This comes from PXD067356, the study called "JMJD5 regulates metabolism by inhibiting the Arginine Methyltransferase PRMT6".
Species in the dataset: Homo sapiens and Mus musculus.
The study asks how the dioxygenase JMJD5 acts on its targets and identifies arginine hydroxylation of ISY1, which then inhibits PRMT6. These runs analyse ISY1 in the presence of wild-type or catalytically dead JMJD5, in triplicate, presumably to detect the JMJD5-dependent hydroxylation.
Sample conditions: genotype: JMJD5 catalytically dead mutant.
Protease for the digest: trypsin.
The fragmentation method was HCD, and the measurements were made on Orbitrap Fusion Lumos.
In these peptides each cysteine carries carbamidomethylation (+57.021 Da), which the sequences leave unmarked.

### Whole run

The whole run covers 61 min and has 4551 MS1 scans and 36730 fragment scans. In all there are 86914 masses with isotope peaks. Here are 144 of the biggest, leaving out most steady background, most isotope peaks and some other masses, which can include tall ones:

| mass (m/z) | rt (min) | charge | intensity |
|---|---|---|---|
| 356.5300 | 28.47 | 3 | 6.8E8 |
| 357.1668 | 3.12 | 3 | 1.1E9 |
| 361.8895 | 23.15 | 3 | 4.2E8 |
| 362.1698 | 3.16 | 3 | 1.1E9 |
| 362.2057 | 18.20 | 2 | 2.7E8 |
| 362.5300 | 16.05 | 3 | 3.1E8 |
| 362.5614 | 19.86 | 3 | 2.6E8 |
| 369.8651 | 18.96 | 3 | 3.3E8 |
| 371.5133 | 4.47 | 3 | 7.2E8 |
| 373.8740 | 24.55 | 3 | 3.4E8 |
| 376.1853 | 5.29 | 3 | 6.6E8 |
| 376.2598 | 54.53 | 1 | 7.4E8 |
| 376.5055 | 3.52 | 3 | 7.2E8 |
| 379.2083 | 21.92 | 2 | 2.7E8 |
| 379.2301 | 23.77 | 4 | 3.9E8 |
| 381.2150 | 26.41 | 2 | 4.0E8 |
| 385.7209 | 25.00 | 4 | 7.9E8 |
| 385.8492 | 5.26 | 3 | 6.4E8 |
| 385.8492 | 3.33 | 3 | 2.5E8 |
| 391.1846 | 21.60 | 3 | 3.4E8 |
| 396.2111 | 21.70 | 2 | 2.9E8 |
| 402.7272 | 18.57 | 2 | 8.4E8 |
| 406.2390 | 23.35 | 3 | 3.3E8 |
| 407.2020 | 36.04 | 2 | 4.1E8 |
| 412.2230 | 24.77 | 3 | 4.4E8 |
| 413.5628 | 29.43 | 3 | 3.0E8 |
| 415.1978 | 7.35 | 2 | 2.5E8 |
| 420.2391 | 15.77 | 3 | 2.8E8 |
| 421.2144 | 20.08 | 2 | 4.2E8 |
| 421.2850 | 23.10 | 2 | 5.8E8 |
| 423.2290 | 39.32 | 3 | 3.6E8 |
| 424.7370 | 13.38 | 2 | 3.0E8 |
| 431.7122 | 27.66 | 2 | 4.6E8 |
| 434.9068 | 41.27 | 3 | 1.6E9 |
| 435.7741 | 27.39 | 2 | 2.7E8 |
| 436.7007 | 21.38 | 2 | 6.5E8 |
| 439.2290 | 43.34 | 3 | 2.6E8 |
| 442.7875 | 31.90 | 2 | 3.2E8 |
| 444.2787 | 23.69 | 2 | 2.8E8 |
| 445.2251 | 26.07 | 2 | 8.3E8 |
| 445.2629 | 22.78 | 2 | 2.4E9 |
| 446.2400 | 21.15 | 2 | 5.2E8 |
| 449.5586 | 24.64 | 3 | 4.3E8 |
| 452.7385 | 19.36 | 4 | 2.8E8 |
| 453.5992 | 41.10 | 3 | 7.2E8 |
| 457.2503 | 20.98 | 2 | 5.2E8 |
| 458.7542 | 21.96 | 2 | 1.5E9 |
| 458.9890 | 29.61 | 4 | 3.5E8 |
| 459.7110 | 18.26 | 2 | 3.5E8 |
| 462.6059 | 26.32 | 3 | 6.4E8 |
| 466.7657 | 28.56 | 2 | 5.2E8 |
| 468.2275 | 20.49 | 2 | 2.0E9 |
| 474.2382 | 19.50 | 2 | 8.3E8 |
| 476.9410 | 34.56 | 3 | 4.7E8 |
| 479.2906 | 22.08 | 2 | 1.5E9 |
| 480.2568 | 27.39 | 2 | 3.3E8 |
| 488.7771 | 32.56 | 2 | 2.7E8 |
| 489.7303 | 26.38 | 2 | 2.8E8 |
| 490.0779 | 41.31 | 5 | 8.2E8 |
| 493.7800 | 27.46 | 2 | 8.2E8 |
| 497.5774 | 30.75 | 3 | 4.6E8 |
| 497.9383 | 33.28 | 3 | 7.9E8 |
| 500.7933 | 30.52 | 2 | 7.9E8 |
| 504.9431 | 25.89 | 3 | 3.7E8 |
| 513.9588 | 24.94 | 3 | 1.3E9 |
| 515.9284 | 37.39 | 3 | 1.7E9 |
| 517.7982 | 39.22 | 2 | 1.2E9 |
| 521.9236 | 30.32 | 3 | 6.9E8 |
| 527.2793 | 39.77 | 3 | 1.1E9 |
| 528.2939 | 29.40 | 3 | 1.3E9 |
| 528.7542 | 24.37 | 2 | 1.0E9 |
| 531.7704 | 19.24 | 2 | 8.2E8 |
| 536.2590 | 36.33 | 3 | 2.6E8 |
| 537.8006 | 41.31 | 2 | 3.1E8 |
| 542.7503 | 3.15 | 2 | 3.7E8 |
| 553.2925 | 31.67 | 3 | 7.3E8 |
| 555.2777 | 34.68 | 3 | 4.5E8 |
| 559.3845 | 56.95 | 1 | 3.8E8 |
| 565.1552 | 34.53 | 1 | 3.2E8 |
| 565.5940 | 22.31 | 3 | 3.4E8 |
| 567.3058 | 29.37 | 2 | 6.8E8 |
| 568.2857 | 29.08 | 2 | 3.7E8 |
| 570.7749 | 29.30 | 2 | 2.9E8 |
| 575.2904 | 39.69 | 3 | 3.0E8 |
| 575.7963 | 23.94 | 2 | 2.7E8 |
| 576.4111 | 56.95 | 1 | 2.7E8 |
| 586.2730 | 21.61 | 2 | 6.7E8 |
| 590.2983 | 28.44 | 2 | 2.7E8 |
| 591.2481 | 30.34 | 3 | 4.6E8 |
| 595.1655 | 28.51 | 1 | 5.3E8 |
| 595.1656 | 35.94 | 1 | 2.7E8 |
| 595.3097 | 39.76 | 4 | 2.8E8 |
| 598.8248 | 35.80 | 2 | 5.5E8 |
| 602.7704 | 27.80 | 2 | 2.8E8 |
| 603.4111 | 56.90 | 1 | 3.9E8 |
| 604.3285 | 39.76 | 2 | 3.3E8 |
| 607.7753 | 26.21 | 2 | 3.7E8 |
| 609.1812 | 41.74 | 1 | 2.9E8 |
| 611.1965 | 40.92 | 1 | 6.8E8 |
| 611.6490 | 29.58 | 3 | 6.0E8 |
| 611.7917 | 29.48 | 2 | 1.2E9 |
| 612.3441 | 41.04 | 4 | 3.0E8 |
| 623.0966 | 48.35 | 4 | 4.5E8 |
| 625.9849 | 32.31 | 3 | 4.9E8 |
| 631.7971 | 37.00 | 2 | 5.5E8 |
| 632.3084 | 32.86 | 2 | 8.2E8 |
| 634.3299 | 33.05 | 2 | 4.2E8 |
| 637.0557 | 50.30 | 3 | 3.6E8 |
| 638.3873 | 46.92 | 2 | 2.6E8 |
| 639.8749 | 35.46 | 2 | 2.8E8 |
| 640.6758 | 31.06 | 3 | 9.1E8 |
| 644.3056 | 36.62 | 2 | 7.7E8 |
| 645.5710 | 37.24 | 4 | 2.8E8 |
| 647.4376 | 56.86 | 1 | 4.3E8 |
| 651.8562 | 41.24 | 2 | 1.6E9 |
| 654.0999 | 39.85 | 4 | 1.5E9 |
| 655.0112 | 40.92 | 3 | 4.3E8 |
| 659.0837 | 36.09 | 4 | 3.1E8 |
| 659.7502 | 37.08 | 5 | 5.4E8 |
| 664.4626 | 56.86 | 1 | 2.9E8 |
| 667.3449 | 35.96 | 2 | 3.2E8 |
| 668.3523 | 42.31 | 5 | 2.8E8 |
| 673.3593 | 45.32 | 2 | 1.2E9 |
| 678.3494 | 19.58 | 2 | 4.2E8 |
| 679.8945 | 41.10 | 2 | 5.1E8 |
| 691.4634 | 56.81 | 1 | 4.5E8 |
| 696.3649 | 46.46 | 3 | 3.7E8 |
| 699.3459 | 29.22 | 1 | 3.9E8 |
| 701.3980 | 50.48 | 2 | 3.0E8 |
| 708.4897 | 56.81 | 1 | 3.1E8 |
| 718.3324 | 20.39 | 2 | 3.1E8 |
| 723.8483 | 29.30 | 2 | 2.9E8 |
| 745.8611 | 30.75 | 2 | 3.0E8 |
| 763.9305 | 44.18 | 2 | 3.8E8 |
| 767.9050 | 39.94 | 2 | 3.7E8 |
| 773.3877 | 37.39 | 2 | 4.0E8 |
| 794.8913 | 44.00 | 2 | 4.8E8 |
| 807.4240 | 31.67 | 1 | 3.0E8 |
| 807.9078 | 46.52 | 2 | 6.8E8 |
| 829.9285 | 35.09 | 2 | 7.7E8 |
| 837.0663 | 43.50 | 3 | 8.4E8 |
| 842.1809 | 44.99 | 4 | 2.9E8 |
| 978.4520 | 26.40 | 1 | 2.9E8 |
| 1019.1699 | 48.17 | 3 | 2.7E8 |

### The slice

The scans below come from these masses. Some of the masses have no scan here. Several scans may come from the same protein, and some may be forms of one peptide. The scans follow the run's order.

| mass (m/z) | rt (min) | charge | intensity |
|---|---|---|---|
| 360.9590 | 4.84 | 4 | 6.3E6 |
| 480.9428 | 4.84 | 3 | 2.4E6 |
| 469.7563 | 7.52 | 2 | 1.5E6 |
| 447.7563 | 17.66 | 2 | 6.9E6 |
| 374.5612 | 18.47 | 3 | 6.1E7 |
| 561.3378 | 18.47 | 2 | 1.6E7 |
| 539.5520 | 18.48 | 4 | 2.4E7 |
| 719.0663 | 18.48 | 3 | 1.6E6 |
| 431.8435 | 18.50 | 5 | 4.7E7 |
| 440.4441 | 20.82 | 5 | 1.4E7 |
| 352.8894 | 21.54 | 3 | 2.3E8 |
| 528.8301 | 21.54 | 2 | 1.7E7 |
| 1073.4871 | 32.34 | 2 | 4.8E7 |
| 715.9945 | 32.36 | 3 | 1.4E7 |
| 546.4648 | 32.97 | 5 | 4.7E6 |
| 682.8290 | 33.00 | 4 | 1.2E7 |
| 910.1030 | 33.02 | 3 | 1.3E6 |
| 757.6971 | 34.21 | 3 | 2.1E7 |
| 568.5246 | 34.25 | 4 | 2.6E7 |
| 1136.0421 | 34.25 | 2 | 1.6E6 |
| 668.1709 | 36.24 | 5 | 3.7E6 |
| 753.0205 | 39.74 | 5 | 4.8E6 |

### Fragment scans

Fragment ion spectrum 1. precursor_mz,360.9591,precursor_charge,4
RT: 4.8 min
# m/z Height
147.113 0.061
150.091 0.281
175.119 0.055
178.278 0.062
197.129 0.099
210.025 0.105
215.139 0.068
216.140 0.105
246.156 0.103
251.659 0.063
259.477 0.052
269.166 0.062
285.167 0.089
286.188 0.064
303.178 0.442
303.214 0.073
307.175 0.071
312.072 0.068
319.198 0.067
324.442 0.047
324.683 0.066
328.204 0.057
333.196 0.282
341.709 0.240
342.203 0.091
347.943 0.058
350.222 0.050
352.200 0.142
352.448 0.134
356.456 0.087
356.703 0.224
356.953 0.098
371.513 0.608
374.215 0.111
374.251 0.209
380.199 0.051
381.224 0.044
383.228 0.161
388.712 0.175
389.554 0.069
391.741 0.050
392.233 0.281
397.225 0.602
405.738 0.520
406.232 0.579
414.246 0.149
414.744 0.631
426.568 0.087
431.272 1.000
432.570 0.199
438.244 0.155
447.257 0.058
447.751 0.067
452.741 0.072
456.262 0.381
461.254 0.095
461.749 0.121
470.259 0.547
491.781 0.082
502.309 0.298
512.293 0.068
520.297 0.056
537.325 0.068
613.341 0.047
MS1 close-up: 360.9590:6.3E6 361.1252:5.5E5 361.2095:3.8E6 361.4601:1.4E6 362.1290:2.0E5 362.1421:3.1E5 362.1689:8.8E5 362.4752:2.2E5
Peak annotations: y1+ (147.11); y2+ (303.21); y3+ (374.25); y4+ (431.27); y4++ (216.14); y5+ (502.31); y5++ (251.66); b5++ (342.20); b6++ (406.23); b7++ (470.26); y2-NH3+ (286.19); y4-NH3+ (414.25); y6-NH3+ (613.34); y6-NH3++ (307.18); b3-H2O+ (381.22); b4-H2O+ (537.33); b4-H2O++ (269.17); b5-H2O++ (333.20); b6-H2O++ (397.23); b7-H2O++ (461.25); b7-NH3++ (461.75); a2+ (215.14); precursor-H2O++++ (356.46); precursor-NH3++++ (356.70); int. RQ (285.17); precursor-NH3++++ 13C (356.95)
Candidate sequences: {"ELRRQQQAGARK": "very strong"}

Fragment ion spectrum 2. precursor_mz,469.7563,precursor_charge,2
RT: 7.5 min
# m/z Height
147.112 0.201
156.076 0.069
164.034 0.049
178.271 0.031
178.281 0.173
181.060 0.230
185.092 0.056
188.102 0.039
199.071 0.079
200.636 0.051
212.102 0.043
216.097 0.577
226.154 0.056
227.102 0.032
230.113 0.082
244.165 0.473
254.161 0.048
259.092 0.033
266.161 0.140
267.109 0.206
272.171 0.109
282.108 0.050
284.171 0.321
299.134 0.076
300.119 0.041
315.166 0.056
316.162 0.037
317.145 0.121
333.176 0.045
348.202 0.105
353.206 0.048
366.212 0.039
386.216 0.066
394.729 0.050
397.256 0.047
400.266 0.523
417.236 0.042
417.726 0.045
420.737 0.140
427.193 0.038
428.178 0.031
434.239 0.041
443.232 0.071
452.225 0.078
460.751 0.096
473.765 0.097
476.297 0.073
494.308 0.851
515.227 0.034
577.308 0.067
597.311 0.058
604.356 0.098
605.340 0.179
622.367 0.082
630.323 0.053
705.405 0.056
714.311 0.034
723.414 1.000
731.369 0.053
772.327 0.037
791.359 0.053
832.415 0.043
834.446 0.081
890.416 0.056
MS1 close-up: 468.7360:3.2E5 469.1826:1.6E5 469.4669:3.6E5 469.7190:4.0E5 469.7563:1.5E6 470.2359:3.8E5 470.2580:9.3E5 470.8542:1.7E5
Peak annotations: y1+ (147.11); y2+ (284.17); y3+ (397.26); y4+ (494.31); y5+ (622.37); y6+ (723.41); b2+ (216.10); b3+ (317.15); y2-H2O+ (266.16); y4-H2O+ (476.30); y5-NH3+ (605.34); y6-H2O+ (705.41); y6-H2O++ (353.21); y7-NH3+ (834.45); y7-H2O++ (417.24); y7-NH3++ (417.73); b2-NH3+ (199.07); b3-H2O+ (299.13); b3-NH3+ (300.12); b4-H2O+ (427.19); b4-NH3+ (428.18); a2+ (188.10); precursor-H2O++ (460.75); int. QT-H2O (212.10); int. QT (230.11); int. PLH (348.20)
Candidate sequences: {"SQTQPLHK": "very strong"}

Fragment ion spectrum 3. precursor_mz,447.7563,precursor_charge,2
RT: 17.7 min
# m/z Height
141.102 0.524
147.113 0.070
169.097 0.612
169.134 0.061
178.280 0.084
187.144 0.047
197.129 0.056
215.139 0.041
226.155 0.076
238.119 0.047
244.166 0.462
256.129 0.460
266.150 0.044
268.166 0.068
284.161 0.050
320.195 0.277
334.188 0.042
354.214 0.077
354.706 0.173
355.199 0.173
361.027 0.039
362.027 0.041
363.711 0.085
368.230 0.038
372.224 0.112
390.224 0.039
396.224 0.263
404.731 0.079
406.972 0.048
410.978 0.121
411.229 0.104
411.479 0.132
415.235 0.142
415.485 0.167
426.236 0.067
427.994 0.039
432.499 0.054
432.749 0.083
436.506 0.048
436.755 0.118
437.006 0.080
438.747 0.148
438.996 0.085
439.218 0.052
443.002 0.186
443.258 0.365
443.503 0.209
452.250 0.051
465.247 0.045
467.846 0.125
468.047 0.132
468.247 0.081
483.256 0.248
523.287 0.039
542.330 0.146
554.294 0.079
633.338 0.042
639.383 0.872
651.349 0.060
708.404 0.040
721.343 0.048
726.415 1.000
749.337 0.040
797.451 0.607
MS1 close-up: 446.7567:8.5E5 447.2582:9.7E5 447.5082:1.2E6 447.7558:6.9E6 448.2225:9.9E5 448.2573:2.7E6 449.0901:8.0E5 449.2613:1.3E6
Peak annotations: y1+ (147.11); y2+ (244.17); y3+ (372.22); y4+ (443.26); y5+ (542.33); y6+ (639.38); y6++ (320.20); y7+ (726.42); y7++ (363.71); y8+ (797.45); b2+ (169.10); b3+ (256.13); b5+ (452.25); b6+ (523.29); b7+ (651.35); y2-H2O+ (226.16); y3-H2O+ (354.21); y3-NH3+ (355.20); y4-NH3+ (426.24); y7-H2O+ (708.40); y7-H2O++ (354.71); y8-H2O++ (390.22); b3-H2O+ (238.12); b7-H2O+ (633.34); a2+ (141.10); precursor-H2O++ (438.75); int. PV-CO (169.13); int. PV (197.13); int. SPV-H2O (266.15); int. PVA (268.17); int. SPV (284.16); int. PVAQ (396.22)
Candidate sequences: {"PASPVAQPK": "very strong"}

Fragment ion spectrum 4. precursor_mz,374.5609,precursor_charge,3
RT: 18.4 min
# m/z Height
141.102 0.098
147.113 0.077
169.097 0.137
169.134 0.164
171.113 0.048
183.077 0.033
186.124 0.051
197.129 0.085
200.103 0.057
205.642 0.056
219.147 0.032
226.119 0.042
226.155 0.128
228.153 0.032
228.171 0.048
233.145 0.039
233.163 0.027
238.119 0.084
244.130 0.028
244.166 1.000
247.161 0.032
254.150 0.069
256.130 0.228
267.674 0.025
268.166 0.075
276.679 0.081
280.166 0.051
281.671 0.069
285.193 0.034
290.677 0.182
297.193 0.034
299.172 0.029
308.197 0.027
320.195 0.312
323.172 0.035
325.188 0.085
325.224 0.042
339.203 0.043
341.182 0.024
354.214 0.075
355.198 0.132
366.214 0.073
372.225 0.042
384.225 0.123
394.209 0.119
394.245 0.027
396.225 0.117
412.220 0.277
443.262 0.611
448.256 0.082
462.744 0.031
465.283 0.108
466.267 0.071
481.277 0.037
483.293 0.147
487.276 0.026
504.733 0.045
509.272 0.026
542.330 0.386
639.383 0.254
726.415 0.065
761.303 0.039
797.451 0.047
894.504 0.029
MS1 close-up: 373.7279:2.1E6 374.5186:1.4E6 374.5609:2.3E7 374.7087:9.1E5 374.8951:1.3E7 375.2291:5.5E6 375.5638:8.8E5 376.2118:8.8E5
Relative to scan 3, the neutral mass is about 227.16 Da heavier. Recurring here: scan 3's y2+, y3+, y4+, y5+, y6+, y6++, y7+ and y8+. Shifted by that mass: that scan's b3+ to 483.29 (b5+ here).
Peak annotations: y1+ (147.11); y2+ (244.17); y3+ (372.23); y4+ (443.26); y5+ (542.33); y6+ (639.38); y6++ (320.20); y7+ (726.42); y8+ (797.45); y9+ (894.50); b2+ (228.17); b3+ (325.22); b5+ (483.29); b6++ (290.68); y2-H2O+ (226.16); y3-H2O+ (354.21); y3-NH3+ (355.20); b3-NH3+ (308.20); b5-H2O+ (465.28); b5-NH3+ (466.27); b5-H2O++ (233.15); b6-H2O++ (281.67); int. PA-CO (141.10); int. PA (169.10); int. PV-CO (169.13); int. VA (171.11); int. PV (197.13); int. AQ (200.10); int. QP (226.12); int. PAS-H2O (238.12); int. PAS (256.13); int. PVA (268.17); int. KPA (297.19); int. VAQ (299.17); int. KPAS (384.23); int. PVAQ (396.23)
Candidate sequences: {"VKPASPVAQPK": "very strong"}

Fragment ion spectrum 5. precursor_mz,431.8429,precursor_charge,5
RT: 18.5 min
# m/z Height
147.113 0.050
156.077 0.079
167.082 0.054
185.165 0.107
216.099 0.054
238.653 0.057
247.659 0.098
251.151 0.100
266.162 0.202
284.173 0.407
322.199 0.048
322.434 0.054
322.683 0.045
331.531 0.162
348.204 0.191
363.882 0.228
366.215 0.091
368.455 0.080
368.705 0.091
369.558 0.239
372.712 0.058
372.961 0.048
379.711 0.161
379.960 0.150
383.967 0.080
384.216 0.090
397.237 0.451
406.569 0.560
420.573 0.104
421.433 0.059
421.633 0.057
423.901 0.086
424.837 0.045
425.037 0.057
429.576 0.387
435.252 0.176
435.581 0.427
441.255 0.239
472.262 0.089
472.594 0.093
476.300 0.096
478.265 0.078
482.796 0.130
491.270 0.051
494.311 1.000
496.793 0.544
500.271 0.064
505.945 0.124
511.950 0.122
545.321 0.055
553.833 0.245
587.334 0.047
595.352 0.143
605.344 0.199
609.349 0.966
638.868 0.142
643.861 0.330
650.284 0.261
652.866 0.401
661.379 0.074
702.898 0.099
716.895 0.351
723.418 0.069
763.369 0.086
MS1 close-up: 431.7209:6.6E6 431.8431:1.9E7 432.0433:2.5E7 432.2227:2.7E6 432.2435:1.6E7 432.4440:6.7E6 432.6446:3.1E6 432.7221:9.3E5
Against scan 2, this peptide measures about 1216.68 Da heavier. Shared peaks include that scan's y1+, y2+, y4+ and y6+.
Peak annotations: y1+ (147.11); y2+ (284.17); y4+ (494.31); y4++ (247.66); y6+ (723.42); b2+ (251.15); b8++ (496.79); b8+++ (331.53); b9++ (545.32); b9+++ (363.88); b10++ (609.35); b10+++ (406.57); b11++ (652.87); b11+++ (435.58); b12++ (716.90); b12+++ (478.27); b13+++ (511.95); y2-H2O+ (266.16); y4-H2O+ (476.30); y5-NH3+ (605.34); b11-H2O++ (643.86); int. QS (216.10); int. PLH (348.20)
Candidate sequences: {"HLRQTRTVPQSQTQPLHK": "very strong"}

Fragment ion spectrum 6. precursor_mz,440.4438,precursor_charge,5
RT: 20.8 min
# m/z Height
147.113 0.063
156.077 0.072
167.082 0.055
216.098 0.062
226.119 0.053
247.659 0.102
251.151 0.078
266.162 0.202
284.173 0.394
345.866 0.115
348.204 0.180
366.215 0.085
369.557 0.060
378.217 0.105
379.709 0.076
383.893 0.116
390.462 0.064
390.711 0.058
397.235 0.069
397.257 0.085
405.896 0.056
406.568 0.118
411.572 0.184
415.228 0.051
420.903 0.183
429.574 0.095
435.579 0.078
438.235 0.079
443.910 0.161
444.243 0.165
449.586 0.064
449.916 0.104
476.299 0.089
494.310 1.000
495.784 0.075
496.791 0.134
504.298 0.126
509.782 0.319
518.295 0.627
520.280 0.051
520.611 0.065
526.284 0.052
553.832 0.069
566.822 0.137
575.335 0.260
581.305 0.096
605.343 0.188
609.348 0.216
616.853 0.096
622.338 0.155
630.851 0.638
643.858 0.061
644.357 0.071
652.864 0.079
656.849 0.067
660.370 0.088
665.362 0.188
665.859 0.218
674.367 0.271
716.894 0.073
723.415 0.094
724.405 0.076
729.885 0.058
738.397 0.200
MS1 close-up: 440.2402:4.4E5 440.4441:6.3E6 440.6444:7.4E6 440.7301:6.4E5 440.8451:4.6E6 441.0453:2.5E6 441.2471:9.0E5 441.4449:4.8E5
Against scan 5, this peptide measures about 43.00 Da heavier. Shared peaks include that scan's y1+, y2+, y4+, y4++ and y6+. Shifted by that mass, divided by the ion's charge: scan 5's b8++ to 518.30, b8+++ to 345.87, b9++ to 566.82, b9+++ to 378.22, b10++ to 630.85.
Peak annotations: y1+ (147.11); y2+ (284.17); y3+ (397.26); y4+ (494.31); y4++ (247.66); y6+ (723.42); b8++ (518.30); b8+++ (345.87); b9++ (566.82); b9+++ (378.22); b10++ (630.85); b10+++ (420.90); b11++ (674.37); b11+++ (449.92); b12++ (738.40); b13+++ (526.28); y4-H2O+ (476.30); y5-NH3+ (605.34); b8-NH3++ (509.78); b10-NH3++ (622.34); b11-H2O++ (665.36); b11-NH3++ (665.86); b12-NH3++ (729.89); a2+ (266.16); int. QS (216.10); int. PQ (226.12); int. LH (251.15); int. PLH (348.20)
Candidate sequences: {"[+43.0058]-HLRQTRTVPQSQTQPLHK": "weak"}

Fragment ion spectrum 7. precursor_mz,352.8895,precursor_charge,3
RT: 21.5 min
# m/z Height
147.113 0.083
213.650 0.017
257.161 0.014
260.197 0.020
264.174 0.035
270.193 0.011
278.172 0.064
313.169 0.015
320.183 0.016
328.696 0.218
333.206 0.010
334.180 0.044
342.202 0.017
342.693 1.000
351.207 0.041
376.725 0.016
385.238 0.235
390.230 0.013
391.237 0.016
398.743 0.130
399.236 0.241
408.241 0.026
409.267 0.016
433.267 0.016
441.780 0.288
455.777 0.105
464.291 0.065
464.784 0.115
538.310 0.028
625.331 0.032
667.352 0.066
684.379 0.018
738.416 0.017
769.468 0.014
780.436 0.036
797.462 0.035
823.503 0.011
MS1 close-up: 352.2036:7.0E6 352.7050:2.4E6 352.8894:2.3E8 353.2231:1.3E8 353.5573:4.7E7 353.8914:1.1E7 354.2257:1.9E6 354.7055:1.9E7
Peak annotations: y1+ (147.11); y2+ (260.20); b2+ (270.19); b3++ (213.65); b4++ (278.17); b5+ (684.38); b5++ (342.69); b6+ (797.46); b6++ (399.24); b7++ (455.78); b3-NH3+ (409.27); b4-NH3+ (538.31); b5-NH3+ (667.35); b5-NH3++ (334.18); b6-NH3+ (780.44); b6-H2O++ (390.23); a6+ (769.47)
Candidate sequences: {"RLREEILK": "strong"}

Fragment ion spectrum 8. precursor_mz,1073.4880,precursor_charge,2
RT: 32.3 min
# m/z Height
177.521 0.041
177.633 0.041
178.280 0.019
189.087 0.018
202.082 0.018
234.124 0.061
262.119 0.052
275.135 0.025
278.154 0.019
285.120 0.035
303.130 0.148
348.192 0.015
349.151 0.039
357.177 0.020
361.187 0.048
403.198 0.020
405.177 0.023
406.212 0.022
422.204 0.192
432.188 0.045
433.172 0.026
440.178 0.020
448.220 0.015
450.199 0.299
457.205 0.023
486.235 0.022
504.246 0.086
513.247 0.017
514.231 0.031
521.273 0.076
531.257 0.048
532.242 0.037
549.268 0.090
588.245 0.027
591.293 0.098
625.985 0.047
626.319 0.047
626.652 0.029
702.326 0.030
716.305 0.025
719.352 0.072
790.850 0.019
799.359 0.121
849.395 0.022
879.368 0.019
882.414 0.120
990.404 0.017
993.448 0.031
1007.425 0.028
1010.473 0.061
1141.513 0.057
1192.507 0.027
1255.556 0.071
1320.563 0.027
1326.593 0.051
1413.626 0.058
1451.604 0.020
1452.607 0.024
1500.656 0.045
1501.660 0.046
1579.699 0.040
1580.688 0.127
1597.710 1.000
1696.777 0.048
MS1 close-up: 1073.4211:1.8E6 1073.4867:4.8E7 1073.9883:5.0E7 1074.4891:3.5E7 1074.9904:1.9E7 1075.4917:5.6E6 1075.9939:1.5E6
Peak annotations: y2+ (278.15); y3+ (406.21); y5+ (591.29); y6+ (719.35); y7+ (882.41); y8+ (1010.47); y9+ (1141.51); y10+ (1255.56); y11+ (1326.59); y12+ (1413.63); y13+ (1500.66); y14+ (1597.71); y14++ (799.36); y15+ (1696.78); b2+ (189.09); b3+ (303.13); b4+ (450.20); b5+ (549.27); y6-NH3+ (702.33); y8-NH3+ (993.45); y14-H2O+ (1579.70); y14-NH3+ (1580.69); y14-NH3++ (790.85); b3-H2O+ (285.12); b4-H2O+ (432.19); b4-NH3+ (433.17); b5-H2O+ (531.26); b5-NH3+ (532.24); a3+ (275.14); a4+ (422.20); a5+ (521.27); int. SN (202.08); int. NF-CO (234.12); int. NF (262.12); int. SNF (349.15); int. NFV (361.19); int. SNFV (448.22); int. PSSAN (457.21); int. PSSANM (588.25); y13+ 13C (1501.66)
Candidate sequences: {"TSNFVPSSANMQYQGQQMK": "very strong"}

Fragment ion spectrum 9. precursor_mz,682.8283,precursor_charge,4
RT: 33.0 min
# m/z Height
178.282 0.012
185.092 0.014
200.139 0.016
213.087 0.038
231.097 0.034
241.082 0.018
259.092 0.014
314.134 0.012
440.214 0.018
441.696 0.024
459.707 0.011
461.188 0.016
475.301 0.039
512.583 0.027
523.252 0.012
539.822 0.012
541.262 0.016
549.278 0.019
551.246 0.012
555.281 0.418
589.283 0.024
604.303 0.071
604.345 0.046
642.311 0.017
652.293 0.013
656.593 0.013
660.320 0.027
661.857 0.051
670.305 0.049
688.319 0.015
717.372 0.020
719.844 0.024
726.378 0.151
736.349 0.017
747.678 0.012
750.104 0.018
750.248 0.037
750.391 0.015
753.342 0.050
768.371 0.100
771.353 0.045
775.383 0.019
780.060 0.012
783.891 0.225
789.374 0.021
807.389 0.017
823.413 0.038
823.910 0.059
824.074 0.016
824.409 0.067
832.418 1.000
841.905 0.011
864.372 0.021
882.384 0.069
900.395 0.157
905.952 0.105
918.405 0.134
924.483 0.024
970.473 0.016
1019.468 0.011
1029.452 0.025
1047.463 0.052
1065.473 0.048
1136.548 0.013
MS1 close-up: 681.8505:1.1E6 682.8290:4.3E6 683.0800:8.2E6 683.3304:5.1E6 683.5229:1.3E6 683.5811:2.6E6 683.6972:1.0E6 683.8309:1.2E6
Peak annotations: y7++ (475.30); y8++ (539.82); y9++ (604.35); y10++ (661.86); y11++ (726.38); y12++ (783.89); y13++ (832.42); y13+++ (555.28); y14++ (905.95); y14+++ (604.30); y15++ (970.47); y20+++ (824.07); b2+ (259.09); b6+ (688.32); b8+ (918.41); b8++ (459.71); b9+ (1065.47); y3-NH3++ (200.14); y11-H2O++ (717.37); y12-NH3++ (775.38); y13-H2O++ (823.41); y13-NH3++ (823.91); b2-H2O+ (241.08); b4-H2O+ (440.21); b5-H2O+ (541.26); b6-H2O+ (670.31); b7-H2O+ (771.35); b8-H2O+ (900.40); b9-H2O+ (1047.46); a2+ (231.10); a6+ (660.32); int. PD-CO (185.09); int. PD (213.09); int. TETE (461.19); y13-NH3++ 13C (824.41)
Candidate sequences: {"EEAKTETEFPDEDEETRLYRLK": "very strong"}

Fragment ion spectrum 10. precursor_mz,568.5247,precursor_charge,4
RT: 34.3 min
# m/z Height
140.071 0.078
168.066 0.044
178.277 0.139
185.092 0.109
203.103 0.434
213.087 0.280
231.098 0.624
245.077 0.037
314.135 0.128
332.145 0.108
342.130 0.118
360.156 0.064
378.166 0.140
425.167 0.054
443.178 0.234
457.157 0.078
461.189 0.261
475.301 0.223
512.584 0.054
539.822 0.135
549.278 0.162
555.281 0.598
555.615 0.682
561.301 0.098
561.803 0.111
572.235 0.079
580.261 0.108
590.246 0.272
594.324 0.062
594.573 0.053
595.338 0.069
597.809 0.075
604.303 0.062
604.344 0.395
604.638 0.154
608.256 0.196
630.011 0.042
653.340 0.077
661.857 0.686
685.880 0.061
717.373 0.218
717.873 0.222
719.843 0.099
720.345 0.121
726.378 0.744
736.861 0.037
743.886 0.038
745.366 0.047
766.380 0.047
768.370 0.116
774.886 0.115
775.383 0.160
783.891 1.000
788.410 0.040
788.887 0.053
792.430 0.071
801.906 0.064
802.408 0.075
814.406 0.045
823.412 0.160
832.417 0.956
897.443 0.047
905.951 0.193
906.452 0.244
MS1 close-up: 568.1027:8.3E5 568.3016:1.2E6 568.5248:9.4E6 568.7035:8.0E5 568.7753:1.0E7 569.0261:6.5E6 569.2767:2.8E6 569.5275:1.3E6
Against scan 9, this peptide measures about 457.21 Da lighter. Recurring here: that scan's y9++, y10++, y11++, y12++, y13++, y13+++, y14++ and y14+++. Shifted by that mass: scan 9's b6+ to 231.10 (b2+ here), b8+ to 461.19 (b4+ here), b9+ to 608.26 (b5+ here).
Peak annotations: y7++ (475.30); y8++ (539.82); y9++ (604.34); y10++ (661.86); y11++ (726.38); y12++ (783.89); y13++ (832.42); y13+++ (555.28); y14++ (905.95); y14+++ (604.30); b2+ (231.10); b3+ (332.15); b4+ (461.19); b5+ (608.26); y9-H2O++ (595.34); y10-NH3++ (653.34); y11-H2O++ (717.37); y12-H2O++ (774.89); y12-NH3++ (775.38); y13-H2O++ (823.41); y14-NH3++ (897.44); b2-H2O+ (213.09); b3-H2O+ (314.14); b4-H2O+ (443.18); b5-H2O+ (590.25); a2+ (203.10); a5+ (580.26); int. DE (245.08); int. PDE (342.13); int. FPD (360.16); int. TEF (378.17); int. PDED (457.16); y13+++ 13C (555.62); y11-H2O++ 13C (717.87); y14++ 13C (906.45)
Candidate sequences: {"TETEFPDEDEETRLYRLK": "very strong"}

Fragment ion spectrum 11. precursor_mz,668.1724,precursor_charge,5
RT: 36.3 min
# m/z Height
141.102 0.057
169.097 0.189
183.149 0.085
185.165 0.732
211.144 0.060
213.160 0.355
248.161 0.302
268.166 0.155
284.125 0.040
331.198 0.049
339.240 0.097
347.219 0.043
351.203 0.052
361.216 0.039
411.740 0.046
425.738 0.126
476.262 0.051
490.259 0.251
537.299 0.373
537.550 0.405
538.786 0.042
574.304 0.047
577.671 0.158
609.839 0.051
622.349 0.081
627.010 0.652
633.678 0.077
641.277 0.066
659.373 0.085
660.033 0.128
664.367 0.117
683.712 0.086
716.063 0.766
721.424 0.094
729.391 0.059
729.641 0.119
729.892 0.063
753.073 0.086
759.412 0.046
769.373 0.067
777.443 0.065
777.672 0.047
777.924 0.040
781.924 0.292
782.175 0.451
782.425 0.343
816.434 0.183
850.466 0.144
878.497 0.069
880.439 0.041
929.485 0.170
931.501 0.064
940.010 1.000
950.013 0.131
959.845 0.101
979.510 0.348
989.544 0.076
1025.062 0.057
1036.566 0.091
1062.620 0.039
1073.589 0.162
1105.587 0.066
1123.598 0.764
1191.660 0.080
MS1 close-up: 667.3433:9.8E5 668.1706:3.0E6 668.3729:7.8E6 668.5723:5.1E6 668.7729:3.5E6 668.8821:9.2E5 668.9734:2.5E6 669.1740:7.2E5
Peak annotations: y2+ (248.16); y8+ (929.49); y17++ (940.01); y17+++ (627.01); y18++ (989.54); y18+++ (660.03); y19++ (1025.06); y19+++ (683.71); y20++ (1073.59); y20+++ (716.06); b2+ (213.16); b10+ (1062.62); b11+ (1191.66); y17-NH3++ (931.50); a2+ (185.17); int. PA-CO (141.10); int. PA (169.10); int. LP-CO (183.15); int. LP (211.14); int. PAV (268.17); int. PAD (284.13); int. PIK (339.24); int. PADVEE (641.28)
Candidate sequences: {"VLPIKPADVEEPAVPQTPRVASIQGRPQDTK": "strong"}

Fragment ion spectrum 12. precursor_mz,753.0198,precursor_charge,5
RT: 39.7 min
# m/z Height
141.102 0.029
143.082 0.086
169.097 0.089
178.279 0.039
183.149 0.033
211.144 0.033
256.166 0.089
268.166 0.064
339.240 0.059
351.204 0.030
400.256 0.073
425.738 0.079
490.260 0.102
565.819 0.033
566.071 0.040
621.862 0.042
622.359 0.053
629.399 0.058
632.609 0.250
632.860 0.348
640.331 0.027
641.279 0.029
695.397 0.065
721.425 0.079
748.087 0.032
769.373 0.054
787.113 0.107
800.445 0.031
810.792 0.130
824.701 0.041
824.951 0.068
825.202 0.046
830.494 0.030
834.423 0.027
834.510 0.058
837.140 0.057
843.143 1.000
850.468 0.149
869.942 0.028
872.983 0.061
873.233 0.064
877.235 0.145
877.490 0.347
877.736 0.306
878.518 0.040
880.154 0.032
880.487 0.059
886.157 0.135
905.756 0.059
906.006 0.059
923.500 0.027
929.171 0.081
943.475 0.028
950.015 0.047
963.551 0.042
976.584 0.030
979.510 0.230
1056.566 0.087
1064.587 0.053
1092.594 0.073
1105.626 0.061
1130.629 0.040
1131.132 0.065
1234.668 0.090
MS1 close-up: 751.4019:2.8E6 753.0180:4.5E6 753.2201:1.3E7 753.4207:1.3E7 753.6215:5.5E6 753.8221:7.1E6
Peak annotations: y4+ (400.26); y6+ (629.40); y21++ (1130.63); y22+++ (787.11); y23+++ (810.79); y24+++ (843.14); y25+++ (886.16); y26+++ (929.17); y30+++ (1056.57); b1+ (143.08); b2+ (256.17); b9+ (976.58); b10+ (1105.63); b11+ (1234.67); int. PAV (268.17); int. PIK (339.24); int. PIKPAD (622.36); int. PADVEE (641.28); y21++ 13C (1131.13)
Candidate sequences: {"[+43.0058]-VLPIKPADVEEPAVPQTPRVASIQGRPQDTKPGVK": "very weak"}

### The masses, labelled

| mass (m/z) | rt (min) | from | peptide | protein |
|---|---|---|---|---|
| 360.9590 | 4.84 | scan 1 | ELRRQQQAGARK | RBM33 |
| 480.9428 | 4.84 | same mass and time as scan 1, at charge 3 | ELRRQQQAGARK | RBM33 |
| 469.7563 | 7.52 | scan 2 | SQTQPLHK | RBM33 |
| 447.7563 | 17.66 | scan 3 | PASPVAQPK | RBM33 |
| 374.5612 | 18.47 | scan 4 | VKPASPVAQPK | RBM33 |
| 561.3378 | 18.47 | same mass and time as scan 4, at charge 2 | VKPASPVAQPK | RBM33 |
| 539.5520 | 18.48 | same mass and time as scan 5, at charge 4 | HLRQTRTVPQSQTQPLHK | RBM33 |
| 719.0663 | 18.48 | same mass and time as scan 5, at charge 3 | HLRQTRTVPQSQTQPLHK | RBM33 |
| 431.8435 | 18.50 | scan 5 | HLRQTRTVPQSQTQPLHK | RBM33 |
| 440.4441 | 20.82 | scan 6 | [+43.0058]-HLRQTRTVPQSQTQPLHK (uncertain) | RBM33, if the peptide is right |
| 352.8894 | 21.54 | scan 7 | RLREEILK | RBM33 (or a close relative) |
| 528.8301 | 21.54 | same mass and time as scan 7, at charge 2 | RLREEILK | RBM33 (or a close relative) |
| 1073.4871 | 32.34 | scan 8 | TSNFVPSSANMQYQGQQMK | RBM33 |
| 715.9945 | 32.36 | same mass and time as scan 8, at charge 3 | TSNFVPSSANMQYQGQQMK | RBM33 |
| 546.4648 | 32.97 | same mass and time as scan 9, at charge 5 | EEAKTETEFPDEDEETRLYRLK | RBM33 |
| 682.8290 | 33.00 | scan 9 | EEAKTETEFPDEDEETRLYRLK | RBM33 |
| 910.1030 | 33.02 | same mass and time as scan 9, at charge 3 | EEAKTETEFPDEDEETRLYRLK | RBM33 |
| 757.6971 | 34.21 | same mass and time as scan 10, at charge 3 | TETEFPDEDEETRLYRLK | RBM33 |
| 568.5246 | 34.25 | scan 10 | TETEFPDEDEETRLYRLK | RBM33 |
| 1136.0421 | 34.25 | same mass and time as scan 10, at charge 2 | TETEFPDEDEETRLYRLK | RBM33 |
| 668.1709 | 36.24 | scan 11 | VLPIKPADVEEPAVPQTPRVASIQGRPQDTK | RBM33 |
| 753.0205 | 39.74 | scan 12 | [+43.0058]-VLPIKPADVEEPAVPQTPRVASIQGRPQDTKPGVK (only a guess) | RBM33, if the peptide is right |

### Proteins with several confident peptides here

- Scans 1, 2, 3, 4, 5, 7, 8, 9, 10 and 11: 10 peptides of RNA-binding protein 33 (RBM33, Q96EV2). These scans cover residues 761-793, 799-806, 809-820, 890-908 and 912-960 of its 1170 residues. 1 of the peptides could also come from a close relative. Scans 6 and 12 may belong here too.